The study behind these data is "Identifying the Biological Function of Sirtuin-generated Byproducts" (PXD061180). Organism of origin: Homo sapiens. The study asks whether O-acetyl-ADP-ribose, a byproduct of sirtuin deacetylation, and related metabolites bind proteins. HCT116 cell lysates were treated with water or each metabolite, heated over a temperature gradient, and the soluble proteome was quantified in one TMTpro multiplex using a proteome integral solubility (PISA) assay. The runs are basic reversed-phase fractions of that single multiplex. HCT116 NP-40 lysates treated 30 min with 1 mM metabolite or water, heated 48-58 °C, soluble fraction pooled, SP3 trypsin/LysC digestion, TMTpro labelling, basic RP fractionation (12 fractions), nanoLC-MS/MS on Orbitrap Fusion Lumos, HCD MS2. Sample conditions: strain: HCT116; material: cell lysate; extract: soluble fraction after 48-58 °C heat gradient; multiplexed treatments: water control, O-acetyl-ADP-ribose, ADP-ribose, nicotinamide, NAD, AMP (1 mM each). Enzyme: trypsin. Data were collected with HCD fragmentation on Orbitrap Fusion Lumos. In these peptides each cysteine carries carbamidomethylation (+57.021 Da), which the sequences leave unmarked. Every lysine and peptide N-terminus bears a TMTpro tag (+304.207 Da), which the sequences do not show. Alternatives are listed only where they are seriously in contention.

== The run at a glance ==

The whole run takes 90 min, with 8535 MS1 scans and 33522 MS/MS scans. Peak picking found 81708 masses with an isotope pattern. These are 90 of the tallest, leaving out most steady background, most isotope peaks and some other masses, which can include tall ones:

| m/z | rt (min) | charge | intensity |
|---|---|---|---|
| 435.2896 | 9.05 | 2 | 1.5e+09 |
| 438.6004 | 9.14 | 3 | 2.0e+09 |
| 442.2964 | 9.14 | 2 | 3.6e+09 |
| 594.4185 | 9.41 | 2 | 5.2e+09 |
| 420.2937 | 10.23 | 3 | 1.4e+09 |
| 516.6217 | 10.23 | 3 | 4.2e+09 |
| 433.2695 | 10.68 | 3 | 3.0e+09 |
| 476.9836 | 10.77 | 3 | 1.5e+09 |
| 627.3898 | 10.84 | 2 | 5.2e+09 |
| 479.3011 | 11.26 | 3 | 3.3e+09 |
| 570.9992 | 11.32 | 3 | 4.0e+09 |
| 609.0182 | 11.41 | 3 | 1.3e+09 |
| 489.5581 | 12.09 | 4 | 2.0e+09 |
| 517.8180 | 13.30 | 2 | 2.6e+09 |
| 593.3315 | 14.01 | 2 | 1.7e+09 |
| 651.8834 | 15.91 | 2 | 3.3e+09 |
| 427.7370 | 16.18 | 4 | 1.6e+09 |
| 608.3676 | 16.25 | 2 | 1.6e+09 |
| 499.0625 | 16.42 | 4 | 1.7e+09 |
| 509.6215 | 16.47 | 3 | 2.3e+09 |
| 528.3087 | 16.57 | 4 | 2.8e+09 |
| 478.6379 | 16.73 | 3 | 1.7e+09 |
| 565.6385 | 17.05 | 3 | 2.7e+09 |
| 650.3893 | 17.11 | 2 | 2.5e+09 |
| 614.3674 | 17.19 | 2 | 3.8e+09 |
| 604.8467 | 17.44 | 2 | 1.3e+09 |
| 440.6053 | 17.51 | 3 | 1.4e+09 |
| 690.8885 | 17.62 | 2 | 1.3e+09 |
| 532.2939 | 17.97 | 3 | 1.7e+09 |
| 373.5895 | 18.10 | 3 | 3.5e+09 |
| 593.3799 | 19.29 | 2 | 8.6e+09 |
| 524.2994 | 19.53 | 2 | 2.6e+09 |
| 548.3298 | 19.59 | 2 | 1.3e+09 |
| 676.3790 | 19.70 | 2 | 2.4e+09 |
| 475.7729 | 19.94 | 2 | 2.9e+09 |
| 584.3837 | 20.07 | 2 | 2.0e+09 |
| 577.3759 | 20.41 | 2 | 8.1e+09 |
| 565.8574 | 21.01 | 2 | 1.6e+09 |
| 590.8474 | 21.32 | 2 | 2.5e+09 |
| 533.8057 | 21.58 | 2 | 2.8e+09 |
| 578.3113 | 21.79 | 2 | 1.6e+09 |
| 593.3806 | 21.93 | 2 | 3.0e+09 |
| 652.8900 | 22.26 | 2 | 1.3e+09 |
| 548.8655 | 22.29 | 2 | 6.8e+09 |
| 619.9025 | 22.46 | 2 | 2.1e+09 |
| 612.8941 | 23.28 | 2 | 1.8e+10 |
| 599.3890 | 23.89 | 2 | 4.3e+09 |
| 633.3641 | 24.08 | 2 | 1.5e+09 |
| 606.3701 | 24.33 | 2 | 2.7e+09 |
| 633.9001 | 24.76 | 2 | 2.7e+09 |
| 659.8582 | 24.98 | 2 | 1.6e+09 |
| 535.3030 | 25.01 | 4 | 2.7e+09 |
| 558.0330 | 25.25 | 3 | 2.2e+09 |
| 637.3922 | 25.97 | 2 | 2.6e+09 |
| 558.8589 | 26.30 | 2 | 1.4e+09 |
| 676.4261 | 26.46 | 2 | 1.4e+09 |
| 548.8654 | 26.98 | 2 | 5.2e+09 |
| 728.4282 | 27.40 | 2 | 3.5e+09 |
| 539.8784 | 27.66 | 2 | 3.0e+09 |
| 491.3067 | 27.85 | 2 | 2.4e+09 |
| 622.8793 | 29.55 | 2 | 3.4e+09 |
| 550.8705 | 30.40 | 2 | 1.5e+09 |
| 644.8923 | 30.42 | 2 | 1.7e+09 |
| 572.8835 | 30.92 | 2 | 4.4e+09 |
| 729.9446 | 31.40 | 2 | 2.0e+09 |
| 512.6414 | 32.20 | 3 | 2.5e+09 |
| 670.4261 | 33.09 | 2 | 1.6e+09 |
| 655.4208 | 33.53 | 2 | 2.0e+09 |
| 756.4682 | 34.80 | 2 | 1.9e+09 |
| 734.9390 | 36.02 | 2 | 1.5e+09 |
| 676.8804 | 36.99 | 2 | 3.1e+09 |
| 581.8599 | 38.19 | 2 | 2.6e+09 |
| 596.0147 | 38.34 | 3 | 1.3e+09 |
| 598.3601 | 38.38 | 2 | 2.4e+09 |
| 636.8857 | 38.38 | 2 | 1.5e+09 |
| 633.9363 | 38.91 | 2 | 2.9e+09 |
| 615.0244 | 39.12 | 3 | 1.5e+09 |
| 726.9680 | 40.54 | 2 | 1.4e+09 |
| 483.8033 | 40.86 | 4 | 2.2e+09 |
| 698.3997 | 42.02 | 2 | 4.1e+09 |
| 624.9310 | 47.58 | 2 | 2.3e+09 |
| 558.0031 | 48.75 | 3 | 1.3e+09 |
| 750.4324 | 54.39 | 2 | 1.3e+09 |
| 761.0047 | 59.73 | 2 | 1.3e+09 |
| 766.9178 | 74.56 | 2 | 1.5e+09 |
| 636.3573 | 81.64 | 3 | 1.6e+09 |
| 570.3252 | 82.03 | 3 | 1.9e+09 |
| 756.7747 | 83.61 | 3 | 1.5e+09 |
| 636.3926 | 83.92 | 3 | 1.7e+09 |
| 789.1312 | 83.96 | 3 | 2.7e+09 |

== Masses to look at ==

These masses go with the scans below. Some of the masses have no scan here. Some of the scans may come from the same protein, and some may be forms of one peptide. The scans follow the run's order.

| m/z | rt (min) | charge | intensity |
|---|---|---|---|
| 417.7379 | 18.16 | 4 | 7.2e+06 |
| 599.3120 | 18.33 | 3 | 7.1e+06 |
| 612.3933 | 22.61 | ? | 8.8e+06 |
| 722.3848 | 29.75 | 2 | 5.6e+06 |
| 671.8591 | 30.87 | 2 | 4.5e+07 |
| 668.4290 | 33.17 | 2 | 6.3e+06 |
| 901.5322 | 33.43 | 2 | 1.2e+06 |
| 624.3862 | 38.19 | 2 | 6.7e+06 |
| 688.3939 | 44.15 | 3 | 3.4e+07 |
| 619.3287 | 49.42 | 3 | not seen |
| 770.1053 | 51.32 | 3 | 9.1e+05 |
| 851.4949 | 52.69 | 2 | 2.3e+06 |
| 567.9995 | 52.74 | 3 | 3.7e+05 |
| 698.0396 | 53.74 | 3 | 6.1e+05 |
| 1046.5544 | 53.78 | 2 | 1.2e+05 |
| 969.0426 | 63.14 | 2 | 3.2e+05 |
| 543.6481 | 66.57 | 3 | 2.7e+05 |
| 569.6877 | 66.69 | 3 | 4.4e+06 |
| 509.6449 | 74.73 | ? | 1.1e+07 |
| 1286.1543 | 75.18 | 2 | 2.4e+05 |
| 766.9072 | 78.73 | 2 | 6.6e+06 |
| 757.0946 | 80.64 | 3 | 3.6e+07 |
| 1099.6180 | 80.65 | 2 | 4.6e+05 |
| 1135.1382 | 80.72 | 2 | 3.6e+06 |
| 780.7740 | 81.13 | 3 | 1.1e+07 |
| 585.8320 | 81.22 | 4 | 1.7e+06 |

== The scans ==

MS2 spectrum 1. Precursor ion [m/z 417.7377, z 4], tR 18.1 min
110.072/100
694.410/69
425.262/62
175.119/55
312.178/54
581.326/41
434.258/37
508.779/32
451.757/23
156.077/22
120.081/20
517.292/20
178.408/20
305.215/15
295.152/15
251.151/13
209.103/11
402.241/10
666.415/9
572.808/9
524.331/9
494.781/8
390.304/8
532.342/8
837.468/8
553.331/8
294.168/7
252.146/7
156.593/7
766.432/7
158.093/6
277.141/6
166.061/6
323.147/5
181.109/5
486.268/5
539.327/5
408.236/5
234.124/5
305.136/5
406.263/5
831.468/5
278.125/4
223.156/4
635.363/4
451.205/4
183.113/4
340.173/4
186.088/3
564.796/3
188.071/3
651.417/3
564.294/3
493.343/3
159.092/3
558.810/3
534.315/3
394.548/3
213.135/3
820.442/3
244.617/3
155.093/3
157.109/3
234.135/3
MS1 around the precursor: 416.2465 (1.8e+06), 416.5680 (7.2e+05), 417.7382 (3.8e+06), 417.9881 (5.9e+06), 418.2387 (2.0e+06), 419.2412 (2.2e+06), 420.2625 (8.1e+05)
Call: EFLHANQVIHR
Estimated confidence: 0.99
Peak labels:
  110.072 Imm-H
  694.410 b3
  425.262 y3
  175.119 y1
  312.178 y2
  581.326 b2
  434.258 b1
  508.779 b6^2
  451.757 b5^2
  120.081 Imm-F
  305.215 intact tag
  295.152 y2-NH3
  251.151 int LH
  209.103 int HA
  666.415 a3
  572.808 b7^2
  524.331 y4
  837.468 y7
  553.331 a2
  294.168 y2-H2O
  156.593 y2^2
  766.432 y6
  158.093 y1-NH3
  323.147 int HAN
  181.109 int HA-CO
  408.236 y3-NH3
  406.263 a1
  831.468 b4
  223.156 int LH-CO
  635.363 y5-NH3
  451.205 int HANQ
  186.088 int AN
  564.796 b7-NH3^2 isotope
  564.294 b7-NH3^2
  213.135 y3^2
  820.442 y7-NH3
  157.109 y1-H2O

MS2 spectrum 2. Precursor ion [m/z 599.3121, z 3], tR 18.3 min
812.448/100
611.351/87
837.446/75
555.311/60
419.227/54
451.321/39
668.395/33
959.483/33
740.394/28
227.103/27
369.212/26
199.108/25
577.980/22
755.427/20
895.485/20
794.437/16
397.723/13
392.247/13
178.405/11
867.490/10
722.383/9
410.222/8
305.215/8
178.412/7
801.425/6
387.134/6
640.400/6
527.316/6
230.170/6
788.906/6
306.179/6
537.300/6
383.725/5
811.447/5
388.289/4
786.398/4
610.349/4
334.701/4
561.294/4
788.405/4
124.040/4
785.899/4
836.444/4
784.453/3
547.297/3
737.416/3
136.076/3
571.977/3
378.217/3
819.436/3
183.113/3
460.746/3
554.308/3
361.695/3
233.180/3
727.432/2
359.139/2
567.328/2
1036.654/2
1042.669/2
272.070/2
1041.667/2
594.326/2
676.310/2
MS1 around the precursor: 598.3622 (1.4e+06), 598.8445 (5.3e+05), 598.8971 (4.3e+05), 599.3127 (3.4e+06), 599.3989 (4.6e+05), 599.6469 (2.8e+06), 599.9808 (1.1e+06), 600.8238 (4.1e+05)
Call: SYLSGM[+15.9949]PECK
Estimated confidence: 0.99
Peak labels:
  812.448 b5
  611.351 y2
  837.446 y4
  555.311 b2
  419.227 y4^2
  451.321 y1
  668.395 b3
  959.483 b6
  740.394 y3
  227.103 int PE
  199.108 int PE-CO
  577.980 p-CH4SO^3
  755.427 b4
  895.485 b6-CH4SO
  794.437 b5-H2O
  392.247 b1
  722.383 y3-H2O
  410.222 y4-H2O^2
  305.215 intact tag
  387.134 int PEC
  640.400 a3
  527.316 a2
  306.179 y2^2
  537.300 b2-H2O
  784.453 a5
  737.416 b4-H2O
  136.076 Imm-Y
  819.436 y4-H2O
  361.695 y3-H2O^2
  727.432 a4
  594.326 y2-NH3

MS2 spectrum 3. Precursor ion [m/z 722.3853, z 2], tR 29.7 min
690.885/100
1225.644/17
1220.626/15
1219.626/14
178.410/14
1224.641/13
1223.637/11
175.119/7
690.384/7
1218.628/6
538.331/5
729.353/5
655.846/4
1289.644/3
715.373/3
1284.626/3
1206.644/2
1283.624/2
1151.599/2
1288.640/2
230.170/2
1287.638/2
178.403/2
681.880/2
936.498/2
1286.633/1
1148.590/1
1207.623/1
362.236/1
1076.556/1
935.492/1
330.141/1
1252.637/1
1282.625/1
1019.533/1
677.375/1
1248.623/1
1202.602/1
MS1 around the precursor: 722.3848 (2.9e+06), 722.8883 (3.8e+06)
Call: GM[+15.9949]FLSVAAGDR
Estimated confidence: 0.90
Peak labels:
  175.119 y1
  690.384 p-CH4SO^2
  362.236 b1
  935.492 y9
  330.141 y3-NH3

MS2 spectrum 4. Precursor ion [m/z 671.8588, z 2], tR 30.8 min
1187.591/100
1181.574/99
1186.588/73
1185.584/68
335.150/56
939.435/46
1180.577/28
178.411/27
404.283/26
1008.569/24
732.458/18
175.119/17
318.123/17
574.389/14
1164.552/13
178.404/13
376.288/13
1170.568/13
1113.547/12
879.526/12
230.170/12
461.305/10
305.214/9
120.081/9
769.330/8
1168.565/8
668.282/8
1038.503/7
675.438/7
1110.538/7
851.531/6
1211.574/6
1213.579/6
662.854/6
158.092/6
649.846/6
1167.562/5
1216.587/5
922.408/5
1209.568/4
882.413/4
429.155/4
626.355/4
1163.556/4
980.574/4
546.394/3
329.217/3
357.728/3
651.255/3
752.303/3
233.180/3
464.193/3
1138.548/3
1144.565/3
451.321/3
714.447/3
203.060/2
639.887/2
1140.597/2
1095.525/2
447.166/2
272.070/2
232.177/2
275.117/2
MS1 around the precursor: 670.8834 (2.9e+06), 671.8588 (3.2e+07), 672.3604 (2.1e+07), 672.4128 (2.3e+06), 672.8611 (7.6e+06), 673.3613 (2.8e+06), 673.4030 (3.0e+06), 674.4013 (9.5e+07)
Call: VGLTGFECR
Estimated confidence: 0.99
Peak labels:
  335.150 y2
  939.435 y8
  404.283 b1
  1008.569 b7
  732.458 b5
  175.119 y1
  318.123 y2-NH3
  574.389 b3
  376.288 a1
  879.526 b6
  461.305 b2
  305.214 intact tag
  120.081 Imm-F
  769.330 y6
  668.282 y5
  675.438 b4
  851.531 a6
  662.854 p-H2O^2
  158.092 y1-NH3
  922.408 y8-NH3
  882.413 y7
  980.574 a7
  546.394 a3
  651.255 y5-NH3
  752.303 y6-NH3
  464.193 y3
  714.447 b5-H2O
  447.166 y3-NH3

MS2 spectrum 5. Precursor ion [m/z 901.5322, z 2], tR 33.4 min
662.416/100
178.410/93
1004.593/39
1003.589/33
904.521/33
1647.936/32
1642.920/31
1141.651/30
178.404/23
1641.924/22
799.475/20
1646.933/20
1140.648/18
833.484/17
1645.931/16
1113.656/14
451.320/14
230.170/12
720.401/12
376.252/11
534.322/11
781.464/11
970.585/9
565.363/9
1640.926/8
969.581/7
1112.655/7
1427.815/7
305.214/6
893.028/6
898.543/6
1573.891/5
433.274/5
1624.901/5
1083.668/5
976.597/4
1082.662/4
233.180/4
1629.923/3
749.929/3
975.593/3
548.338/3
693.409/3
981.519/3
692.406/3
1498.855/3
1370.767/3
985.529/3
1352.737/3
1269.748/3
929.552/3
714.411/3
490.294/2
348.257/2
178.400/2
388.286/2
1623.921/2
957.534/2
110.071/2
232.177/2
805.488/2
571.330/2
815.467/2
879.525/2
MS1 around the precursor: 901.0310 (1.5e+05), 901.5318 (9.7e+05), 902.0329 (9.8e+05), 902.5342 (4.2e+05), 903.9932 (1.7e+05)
Call: AGTWLAVHPNK
Estimated confidence: 0.99
Peak labels:
  662.416 y3
  1004.593 b7 isotope
  1003.589 b7
  904.521 b6
  799.475 y4
  1140.648 b8
  833.484 b5
  451.320 y1
  720.401 b4
  376.252 b1
  534.322 b3
  781.464 y4-H2O
  565.363 y2
  969.581 y6
  1112.655 a8
  305.214 intact tag
  893.028 p-NH3^2
  898.543 y5
  433.274 b2
  976.597 a7 isotope
  1082.662 y7
  975.593 a7
  548.338 y2-NH3
  692.406 a4
  348.257 a1
  110.071 Imm-H
  805.488 a5
  815.467 b5-H2O

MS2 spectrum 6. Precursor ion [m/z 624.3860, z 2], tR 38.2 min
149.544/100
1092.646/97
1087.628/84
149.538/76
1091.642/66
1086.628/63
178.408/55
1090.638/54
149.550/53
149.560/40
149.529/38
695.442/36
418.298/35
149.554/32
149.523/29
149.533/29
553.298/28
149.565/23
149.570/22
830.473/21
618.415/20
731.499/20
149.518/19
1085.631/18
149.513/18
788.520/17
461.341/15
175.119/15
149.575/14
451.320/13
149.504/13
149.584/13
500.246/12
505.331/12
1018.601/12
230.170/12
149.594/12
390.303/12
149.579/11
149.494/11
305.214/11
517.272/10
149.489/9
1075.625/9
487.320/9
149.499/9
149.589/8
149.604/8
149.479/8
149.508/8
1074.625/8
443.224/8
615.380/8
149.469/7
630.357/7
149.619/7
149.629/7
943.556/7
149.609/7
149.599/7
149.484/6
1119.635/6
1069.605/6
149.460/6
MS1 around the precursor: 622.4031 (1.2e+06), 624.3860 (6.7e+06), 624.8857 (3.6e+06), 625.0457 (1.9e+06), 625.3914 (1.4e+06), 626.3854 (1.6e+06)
Call: LSIIGPTSR
Estimated confidence: 0.90
Peak labels:
  418.298 b1
  830.473 y8
  618.415 b3
  731.499 b4
  788.520 b5
  175.119 y1
  500.246 y5-NH3
  505.331 b2
  390.303 a1
  305.214 intact tag
  517.272 y5
  487.320 b2-H2O
  443.224 y4-NH3
  615.380 p-H2O^2
  630.357 y6

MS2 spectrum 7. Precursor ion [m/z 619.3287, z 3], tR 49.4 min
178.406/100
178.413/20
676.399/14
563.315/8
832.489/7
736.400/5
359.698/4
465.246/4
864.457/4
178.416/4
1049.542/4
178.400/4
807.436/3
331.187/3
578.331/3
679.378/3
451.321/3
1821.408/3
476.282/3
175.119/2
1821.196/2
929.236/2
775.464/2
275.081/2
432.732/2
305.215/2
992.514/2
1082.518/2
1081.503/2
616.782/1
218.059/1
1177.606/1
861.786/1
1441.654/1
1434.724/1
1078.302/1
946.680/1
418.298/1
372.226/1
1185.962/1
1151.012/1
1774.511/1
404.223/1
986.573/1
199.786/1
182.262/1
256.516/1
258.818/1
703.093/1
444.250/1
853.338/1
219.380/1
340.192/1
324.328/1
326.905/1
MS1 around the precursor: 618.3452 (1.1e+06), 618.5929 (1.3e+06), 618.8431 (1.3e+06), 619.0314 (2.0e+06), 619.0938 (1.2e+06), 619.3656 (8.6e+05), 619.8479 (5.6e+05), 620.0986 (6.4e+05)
Call: CLTGAGCGVLSSTLR
Estimated confidence: 0.99
Peak labels:
  676.399 y6
  563.315 y5
  832.489 y8
  736.400 b4
  465.246 b1
  864.457 b6
  1049.542 y10
  807.436 b5
  578.331 b2
  679.378 b3
  476.282 y4
  175.119 y1
  775.464 y7
  275.081 int GCG
  305.215 intact tag
  992.514 y9
  1081.503 b8
  1177.606 y12
  372.226 y3-NH3

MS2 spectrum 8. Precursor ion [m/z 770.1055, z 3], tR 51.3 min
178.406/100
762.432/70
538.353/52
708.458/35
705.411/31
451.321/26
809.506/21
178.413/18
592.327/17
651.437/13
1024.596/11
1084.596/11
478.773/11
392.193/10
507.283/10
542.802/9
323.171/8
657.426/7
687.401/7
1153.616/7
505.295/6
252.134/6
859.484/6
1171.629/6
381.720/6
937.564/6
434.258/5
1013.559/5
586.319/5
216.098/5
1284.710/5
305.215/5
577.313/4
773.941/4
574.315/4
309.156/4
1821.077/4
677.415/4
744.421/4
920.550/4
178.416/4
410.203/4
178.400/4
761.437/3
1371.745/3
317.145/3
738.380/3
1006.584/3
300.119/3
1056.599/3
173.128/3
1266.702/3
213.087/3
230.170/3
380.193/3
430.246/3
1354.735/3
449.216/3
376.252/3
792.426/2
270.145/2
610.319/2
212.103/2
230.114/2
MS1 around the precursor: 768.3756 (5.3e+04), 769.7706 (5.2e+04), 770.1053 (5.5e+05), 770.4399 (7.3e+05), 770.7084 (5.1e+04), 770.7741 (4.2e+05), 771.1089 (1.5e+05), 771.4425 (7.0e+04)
Call: EASLGPPGASLSQTGLSK
Estimated confidence: 0.99
Peak labels:
  762.432 b5
  538.353 y2
  708.458 y4
  705.411 b4
  451.321 y1
  809.506 y5
  592.327 b3
  651.437 y3
  1024.596 y7
  1084.596 b9
  323.171 int PPGA
  687.401 b4-H2O
  1153.616 b10-H2O
  505.295 b2
  252.134 int GPP
  859.484 b6
  1171.629 b10
  937.564 y6
  434.258 b1
  1013.559 b8
  216.098 int SQ
  1284.710 b11
  305.215 intact tag
  773.941 y13^2
  574.315 b3-H2O
  309.156 int GPPG
  677.415 a4
  744.421 b5-H2O
  410.203 int PPGAS
  1371.745 b12
  317.145 int SQT
  1006.584 y7-H2O
  1056.599 a9
  1266.702 b11-H2O
  212.103 int QT-H2O
  230.114 int QT

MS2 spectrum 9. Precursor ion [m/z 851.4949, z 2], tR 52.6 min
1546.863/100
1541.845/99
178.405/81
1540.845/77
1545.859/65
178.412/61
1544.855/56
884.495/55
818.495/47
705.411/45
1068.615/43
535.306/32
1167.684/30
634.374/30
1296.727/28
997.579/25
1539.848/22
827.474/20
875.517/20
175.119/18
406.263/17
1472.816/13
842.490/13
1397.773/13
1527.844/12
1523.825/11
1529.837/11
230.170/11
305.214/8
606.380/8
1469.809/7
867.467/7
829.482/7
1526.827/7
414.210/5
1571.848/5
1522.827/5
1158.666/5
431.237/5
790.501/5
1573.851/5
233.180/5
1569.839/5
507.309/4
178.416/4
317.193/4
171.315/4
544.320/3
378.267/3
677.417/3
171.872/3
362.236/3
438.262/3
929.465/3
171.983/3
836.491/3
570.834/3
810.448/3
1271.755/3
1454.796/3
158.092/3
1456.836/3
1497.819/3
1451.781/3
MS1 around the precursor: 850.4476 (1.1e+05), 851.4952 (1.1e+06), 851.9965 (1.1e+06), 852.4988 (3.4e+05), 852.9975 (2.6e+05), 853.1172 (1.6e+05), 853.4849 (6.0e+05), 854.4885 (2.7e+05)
Call: TEVAIGPSVLNAAR
Estimated confidence: 0.99
Peak labels:
  884.495 y9
  818.495 b5
  705.411 b4
  1068.615 y11
  535.306 b2
  1167.684 y12
  634.374 b3
  1296.727 y13
  997.579 y10
  827.474 y8
  875.517 b6
  175.119 y1
  406.263 b1
  842.490 p-H2O^2
  305.214 intact tag
  606.380 a3
  867.467 y9-NH3
  414.210 y4-NH3
  1158.666 b9
  431.237 y4
  790.501 a5
  507.309 a2
  317.193 y3
  544.320 y5
  378.267 a1
  677.417 a4
  810.448 y8-NH3
  1271.755 b10
  158.092 y1-NH3
  1456.836 b12

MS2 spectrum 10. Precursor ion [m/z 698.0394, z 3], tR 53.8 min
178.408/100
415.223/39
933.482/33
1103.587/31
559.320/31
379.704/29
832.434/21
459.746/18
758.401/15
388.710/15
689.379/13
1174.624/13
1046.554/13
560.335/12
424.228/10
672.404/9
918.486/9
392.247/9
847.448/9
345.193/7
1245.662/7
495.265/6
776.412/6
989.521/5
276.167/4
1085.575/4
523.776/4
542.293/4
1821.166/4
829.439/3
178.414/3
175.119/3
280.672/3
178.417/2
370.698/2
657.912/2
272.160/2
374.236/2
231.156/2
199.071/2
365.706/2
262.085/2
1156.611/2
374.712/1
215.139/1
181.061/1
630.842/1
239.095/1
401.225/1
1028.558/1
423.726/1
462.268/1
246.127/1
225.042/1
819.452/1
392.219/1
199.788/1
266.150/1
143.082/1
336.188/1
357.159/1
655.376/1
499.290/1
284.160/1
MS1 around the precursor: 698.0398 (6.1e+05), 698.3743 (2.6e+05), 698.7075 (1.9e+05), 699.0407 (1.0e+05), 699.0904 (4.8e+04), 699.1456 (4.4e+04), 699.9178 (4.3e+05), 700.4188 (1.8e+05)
Call: SPAESAAAGLTCLPSVTR
Estimated confidence: 0.99
Peak labels:
  933.482 y8
  1103.587 y10
  559.320 y5
  832.434 y7
  758.401 b5-H2O
  689.379 b4
  1174.624 y11
  1046.554 b9
  560.335 b3
  672.404 y6
  918.486 b7
  392.247 b1
  847.448 b6
  1245.662 y12
  776.412 b5
  989.521 b8
  276.167 y2
  1085.575 y10-H2O
  542.293 y5-NH3
  829.439 b6-H2O
  175.119 y1
  272.160 int GLT
  262.085 int TC
  1156.611 y11-H2O
  215.139 int LT
  1028.558 y9-H2O
  462.268 y4
  819.452 a6
  266.150 int PSV-H2O
  143.082 int AA
  655.376 y6-NH3
  284.160 int PSV

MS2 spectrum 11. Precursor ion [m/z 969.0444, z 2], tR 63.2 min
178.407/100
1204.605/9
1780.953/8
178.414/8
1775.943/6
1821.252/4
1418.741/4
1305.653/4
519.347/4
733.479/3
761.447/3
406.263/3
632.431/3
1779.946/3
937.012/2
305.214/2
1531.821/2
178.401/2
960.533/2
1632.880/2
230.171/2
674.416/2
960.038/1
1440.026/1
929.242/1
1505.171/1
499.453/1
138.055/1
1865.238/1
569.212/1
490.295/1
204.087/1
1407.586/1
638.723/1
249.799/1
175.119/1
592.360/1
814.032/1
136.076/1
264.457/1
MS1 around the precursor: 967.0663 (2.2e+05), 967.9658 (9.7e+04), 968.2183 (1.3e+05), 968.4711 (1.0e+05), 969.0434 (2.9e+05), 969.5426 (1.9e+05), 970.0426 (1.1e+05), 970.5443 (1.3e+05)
Call: unidentified

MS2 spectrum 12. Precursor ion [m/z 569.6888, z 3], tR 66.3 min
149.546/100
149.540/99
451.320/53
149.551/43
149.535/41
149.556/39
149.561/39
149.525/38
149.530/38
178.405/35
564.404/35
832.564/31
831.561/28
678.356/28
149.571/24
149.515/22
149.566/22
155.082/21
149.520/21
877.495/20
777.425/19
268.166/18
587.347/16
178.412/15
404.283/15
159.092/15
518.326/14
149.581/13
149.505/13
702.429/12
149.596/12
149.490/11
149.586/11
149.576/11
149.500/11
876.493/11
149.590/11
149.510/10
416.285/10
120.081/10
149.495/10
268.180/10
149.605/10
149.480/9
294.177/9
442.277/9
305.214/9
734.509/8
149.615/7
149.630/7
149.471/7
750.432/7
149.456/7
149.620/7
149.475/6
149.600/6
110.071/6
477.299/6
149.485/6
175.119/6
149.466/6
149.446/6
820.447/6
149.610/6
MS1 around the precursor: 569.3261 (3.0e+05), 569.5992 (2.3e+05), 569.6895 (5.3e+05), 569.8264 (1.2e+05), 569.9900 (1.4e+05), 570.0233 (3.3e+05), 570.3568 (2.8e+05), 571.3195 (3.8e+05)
Call: VNCVVPGIIK
Estimated confidence: 0.99
Peak labels:
  451.320 y1
  564.404 y2
  831.561 y5
  678.356 b3
  777.425 b4
  404.283 b1
  518.326 b2
  876.493 b5
  416.285 y5^2
  305.214 intact tag
  734.509 y4

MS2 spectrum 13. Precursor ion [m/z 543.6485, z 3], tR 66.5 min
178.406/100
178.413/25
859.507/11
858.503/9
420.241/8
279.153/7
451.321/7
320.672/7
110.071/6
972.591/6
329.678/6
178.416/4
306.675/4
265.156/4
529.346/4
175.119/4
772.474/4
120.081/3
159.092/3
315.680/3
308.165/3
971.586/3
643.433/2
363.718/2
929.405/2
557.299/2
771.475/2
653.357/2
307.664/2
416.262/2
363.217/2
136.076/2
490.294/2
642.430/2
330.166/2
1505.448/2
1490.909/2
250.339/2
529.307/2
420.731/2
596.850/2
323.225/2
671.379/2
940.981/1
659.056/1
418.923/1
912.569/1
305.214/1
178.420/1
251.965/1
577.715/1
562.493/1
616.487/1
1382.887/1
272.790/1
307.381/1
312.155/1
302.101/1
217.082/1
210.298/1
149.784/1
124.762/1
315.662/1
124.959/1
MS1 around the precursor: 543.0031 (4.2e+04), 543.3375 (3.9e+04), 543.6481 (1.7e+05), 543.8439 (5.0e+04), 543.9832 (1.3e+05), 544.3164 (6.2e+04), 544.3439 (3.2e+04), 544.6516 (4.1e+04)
Call: N[+0.9840]HTLSELLQLR
Estimated confidence: 0.99
Peak labels:
  858.503 y7
  420.241 b1
  279.153 b2^2
  320.672 b3-H2O^2
  110.071 Imm-H
  329.678 b3^2
  529.346 y4
  175.119 y1
  971.586 y8
  557.299 b2
  771.475 y6
  416.262 y3
  642.430 y5
  330.166 int LSE
  529.307 a2
  420.731 b5-H2O^2
  305.214 intact tag
  312.155 int LSE-H2O

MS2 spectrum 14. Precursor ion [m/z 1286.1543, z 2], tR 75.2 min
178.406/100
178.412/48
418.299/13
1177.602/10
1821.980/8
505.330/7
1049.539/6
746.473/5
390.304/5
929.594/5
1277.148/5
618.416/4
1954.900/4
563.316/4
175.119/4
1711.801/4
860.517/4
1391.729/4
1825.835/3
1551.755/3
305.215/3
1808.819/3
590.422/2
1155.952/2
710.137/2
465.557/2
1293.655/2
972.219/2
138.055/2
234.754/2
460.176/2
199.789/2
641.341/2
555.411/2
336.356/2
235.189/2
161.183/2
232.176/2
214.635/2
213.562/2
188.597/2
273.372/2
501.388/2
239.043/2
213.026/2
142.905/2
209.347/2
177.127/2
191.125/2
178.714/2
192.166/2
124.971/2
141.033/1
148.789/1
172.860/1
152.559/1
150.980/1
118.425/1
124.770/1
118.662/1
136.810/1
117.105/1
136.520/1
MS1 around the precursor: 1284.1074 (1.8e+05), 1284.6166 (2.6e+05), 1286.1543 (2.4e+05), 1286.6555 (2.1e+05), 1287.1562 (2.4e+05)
Compared with scan 7, the neutral mass is about 715.33 Da heavier. The peaks in common include that scan's y1, y5, y10 and y12. Moved by the same mass: scan 7's b2 to 1293.655 (b8 here), y6 to 1391.729 (y14 here).
Call: LSLQNCCLTGAGCGVLSSTLR
Estimated confidence: 0.99
Peak labels:
  418.299 b1
  1177.602 y12
  505.330 b2
  1049.539 y10
  746.473 b4
  390.304 a1
  1277.148 p-H2O^2
  618.416 b3
  563.316 y5
  175.119 y1
  1711.801 y16
  860.517 b5
  1391.729 y14
  1825.835 y17
  1551.755 y15
  305.215 intact tag
  1808.819 y17-NH3
  590.422 a3
  1293.655 b8

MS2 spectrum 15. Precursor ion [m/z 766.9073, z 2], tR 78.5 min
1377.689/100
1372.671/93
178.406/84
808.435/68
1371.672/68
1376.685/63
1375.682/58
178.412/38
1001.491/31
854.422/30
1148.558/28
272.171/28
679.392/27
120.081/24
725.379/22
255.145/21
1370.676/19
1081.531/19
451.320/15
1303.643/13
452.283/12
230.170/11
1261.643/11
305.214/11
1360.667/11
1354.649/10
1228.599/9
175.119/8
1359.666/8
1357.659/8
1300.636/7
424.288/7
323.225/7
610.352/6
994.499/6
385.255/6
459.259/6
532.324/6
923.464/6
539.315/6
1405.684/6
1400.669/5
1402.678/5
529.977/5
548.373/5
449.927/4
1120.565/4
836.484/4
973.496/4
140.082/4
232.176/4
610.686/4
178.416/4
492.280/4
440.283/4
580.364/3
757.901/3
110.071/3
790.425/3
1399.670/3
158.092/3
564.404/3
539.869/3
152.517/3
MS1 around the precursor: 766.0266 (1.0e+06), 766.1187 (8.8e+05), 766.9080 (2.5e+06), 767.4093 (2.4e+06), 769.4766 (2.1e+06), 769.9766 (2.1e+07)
Call: FSADEFFIPR
Estimated confidence: 0.99
Peak labels:
  808.435 y6
  1001.491 b6
  854.422 b5
  1148.558 b7
  272.171 y2
  679.392 y5
  120.081 Imm-F
  725.379 b4
  255.145 y2-NH3
  1081.531 y9
  452.283 b1
  1261.643 b8
  305.214 intact tag
  175.119 y1
  424.288 a1
  610.352 b3
  994.499 y8
  385.255 y3
  532.324 y4
  923.464 y7
  539.315 b2
  1120.565 a7
  973.496 a6
  757.901 p-H2O^2
  790.425 y6-H2O
  158.092 y1-NH3

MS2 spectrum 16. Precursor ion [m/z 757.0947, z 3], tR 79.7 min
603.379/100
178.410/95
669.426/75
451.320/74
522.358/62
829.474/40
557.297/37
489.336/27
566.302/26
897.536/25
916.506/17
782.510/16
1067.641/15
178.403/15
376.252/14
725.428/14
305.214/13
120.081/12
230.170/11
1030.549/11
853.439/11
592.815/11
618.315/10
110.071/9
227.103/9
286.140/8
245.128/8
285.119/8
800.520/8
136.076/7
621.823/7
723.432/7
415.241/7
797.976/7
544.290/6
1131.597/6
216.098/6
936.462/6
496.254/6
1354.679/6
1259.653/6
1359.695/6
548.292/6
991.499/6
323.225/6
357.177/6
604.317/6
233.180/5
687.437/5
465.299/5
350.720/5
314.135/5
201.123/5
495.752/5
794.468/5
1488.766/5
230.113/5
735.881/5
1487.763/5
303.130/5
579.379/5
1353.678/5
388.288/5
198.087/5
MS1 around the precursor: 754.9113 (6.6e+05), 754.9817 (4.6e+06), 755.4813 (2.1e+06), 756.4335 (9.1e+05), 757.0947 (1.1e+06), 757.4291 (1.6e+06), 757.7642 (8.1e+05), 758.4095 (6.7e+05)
Call: ALNPESNTAGLDIFAK
Estimated confidence: 0.99
Peak labels:
  603.379 b3
  669.426 y3
  451.320 y1
  522.358 y2
  829.474 b5
  489.336 b2
  897.536 y5
  916.506 b6
  782.510 y4
  1067.641 y7
  376.252 b1
  305.214 intact tag
  120.081 Imm-F
  1030.549 b7
  227.103 int PE
  286.140 int GLD
  285.119 int SNT-H2O
  1131.597 b8
  216.098 int NT
  1259.653 b10
  357.177 int AGLD
  314.135 int PES
  1488.766 b12 isotope
  230.113 int TAG
  1487.763 b12
  303.130 int SNT
  198.087 int NT-H2O

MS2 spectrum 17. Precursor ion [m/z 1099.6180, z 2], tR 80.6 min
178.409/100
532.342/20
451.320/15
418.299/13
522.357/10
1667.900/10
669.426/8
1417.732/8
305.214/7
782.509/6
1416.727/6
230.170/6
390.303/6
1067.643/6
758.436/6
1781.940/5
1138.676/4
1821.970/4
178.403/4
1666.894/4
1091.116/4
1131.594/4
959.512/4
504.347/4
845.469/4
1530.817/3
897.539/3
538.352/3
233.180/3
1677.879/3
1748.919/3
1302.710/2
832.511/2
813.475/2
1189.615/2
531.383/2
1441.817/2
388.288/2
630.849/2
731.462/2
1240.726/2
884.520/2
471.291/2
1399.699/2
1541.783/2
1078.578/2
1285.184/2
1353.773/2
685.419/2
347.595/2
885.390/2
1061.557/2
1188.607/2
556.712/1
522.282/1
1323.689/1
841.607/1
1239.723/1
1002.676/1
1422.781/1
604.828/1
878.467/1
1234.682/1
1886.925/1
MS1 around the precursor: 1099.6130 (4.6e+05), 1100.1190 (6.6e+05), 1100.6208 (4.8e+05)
Compared with scan 16, the neutral mass is about 71.04 Da lighter. Recurring here: that scan's y1, y2, y3, y4, y5 and y7. Moved by the same mass: that scan's b2 to 418.299 (b1 here), b3 to 532.342 (b2 here), b5 to 758.436 (b4 here), b6 to 845.469 (b5 here), b7 to 959.512 (b6 here).
Call: LNPESNTAGLDIFAK
Estimated confidence: 0.99
Peak labels:
  532.342 b2
  451.320 y1
  418.299 b1
  522.357 y2
  669.426 y3
  1417.732 b11 isotope
  305.214 intact tag
  782.509 y4
  1416.727 b11
  390.303 a1
  1067.643 y7
  758.436 b4
  1138.676 y8
  1666.894 y13
  1091.116 p-NH3^2
  1131.594 b8
  959.512 b6
  504.347 a2
  845.469 b5
  897.539 y5
  1240.726 y9 isotope
  1399.699 b11-NH3
  1353.773 y10
  1239.723 y9
  1422.781 y11-H2O

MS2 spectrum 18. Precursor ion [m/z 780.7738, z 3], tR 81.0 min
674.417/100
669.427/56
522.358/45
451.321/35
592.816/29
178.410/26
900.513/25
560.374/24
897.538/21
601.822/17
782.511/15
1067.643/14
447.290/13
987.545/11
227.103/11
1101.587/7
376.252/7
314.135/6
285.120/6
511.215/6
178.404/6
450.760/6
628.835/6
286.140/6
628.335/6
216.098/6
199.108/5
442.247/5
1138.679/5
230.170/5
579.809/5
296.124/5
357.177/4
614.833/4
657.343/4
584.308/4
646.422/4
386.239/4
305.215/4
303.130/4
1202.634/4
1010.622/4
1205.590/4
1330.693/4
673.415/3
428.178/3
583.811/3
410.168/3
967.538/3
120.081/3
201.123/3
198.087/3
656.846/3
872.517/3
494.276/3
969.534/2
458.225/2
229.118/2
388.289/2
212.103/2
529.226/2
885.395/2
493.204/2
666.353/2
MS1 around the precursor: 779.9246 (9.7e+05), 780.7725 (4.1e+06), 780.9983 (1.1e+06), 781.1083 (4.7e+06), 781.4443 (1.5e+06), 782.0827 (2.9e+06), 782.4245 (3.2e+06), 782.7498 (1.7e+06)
Against scan 16, this peptide measures about 71.04 Da heavier. The peaks in common include that scan's b1, y1, y2, y3, y4, y5 and y7. Moved by the same mass: scan 16's b2 to 560.374 (b3 here), b3 to 674.417 (b4 here), b5 to 900.513 (b6 here), b6 to 987.545 (b7 here), b7 to 1101.587 (b8 here).
Call: AALNPESNTAGLDIFAK
Estimated confidence: 0.99
Peak labels:
  674.417 b4
  669.427 y3
  522.358 y2
  451.321 y1
  900.513 b6
  560.374 b3
  897.538 y5
  782.511 y4
  1067.643 y7
  447.290 b2
  987.545 b7
  227.103 int PE
  1101.587 b8
  376.252 b1
  314.135 int PES
  285.120 int SNT-H2O
  286.140 int GLD
  216.098 int NT
  199.108 int PE-CO
  1138.679 y8
  296.124 int PES-H2O
  357.177 int AGLD
  646.422 a4
  305.215 intact tag
  303.130 int SNT
  1202.634 b9
  1010.622 y6
  1330.693 b11
  428.178 int NPES
  120.081 Imm-F
  201.123 int LD-CO
  198.087 int NT-H2O
  872.517 a6
  969.534 b7-H2O
  229.118 int LD
  212.103 int NP
  529.226 int PESNT

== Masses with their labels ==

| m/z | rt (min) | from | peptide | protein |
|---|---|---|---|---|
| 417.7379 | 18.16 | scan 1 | EFLHANQVIHR | PAK2 |
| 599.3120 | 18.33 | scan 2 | SYLSGM[+15.9949]PECK | AP2M1 |
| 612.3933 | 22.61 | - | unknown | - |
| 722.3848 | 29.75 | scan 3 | GM[+15.9949]FLSVAAGDR | SUSD2 |
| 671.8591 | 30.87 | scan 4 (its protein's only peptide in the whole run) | VGLTGFECR | ZFAND6 (rests on one peptide) |
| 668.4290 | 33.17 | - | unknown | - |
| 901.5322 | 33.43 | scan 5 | AGTWLAVHPNK | SUSD2 |
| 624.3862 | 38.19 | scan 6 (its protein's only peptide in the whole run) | LSIIGPTSR | MAP3K2 (rests on one peptide) |
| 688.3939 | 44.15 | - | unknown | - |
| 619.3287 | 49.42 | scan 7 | CLTGAGCGVLSSTLR | RNH1 |
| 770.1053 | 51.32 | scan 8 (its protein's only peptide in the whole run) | EASLGPPGASLSQTGLSK | SEMA6A (rests on one peptide) |
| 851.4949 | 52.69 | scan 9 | TEVAIGPSVLNAAR | IARS2 |
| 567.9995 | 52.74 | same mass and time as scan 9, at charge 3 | TEVAIGPSVLNAAR | IARS2 |
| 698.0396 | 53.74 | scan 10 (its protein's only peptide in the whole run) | SPAESAAAGLTCLPSVTR | SFT2D3 (rests on one peptide) |
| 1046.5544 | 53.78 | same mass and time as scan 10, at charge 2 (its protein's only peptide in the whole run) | SPAESAAAGLTCLPSVTR | SFT2D3 (rests on one peptide) |
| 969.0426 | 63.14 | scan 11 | unknown | - |
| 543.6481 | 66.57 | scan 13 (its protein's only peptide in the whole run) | N[+0.9840]HTLSELLQLR | TRIM47 (rests on one peptide) |
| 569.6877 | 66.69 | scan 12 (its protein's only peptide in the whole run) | VNCVVPGIIK | DHRS2 (rests on one peptide) |
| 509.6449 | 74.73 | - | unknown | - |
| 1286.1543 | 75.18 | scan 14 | LSLQNCCLTGAGCGVLSSTLR | RNH1 |
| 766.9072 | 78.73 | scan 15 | FSADEFFIPR | ZBTB8OS |
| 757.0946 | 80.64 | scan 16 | ALNPESNTAGLDIFAK | CLIC1 |
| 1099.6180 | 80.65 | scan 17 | LNPESNTAGLDIFAK | CLIC1 |
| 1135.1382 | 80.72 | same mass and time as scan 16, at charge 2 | ALNPESNTAGLDIFAK | CLIC1 |
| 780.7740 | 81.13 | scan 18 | AALNPESNTAGLDIFAK | CLIC1 |
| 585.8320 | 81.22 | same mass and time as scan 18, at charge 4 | AALNPESNTAGLDIFAK | CLIC1 |

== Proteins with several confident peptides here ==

- Scans 3 and 5: 2 peptides of Sushi domain-containing protein 2 (SUSD2, Q9UGT4). These scans cover residues 141-151 and 548-558 of its 822 residues.
- Scans 7 and 14: 2 peptides of Ribonuclease inhibitor (RNH1, P13489). These scans cover residues 90-110 of its 461 residues.
- Scans 16, 17 and 18: 3 peptides of Chloride intracellular channel protein 1 (CLIC1, O00299). These scans cover residues 97-113 of its 241 residues.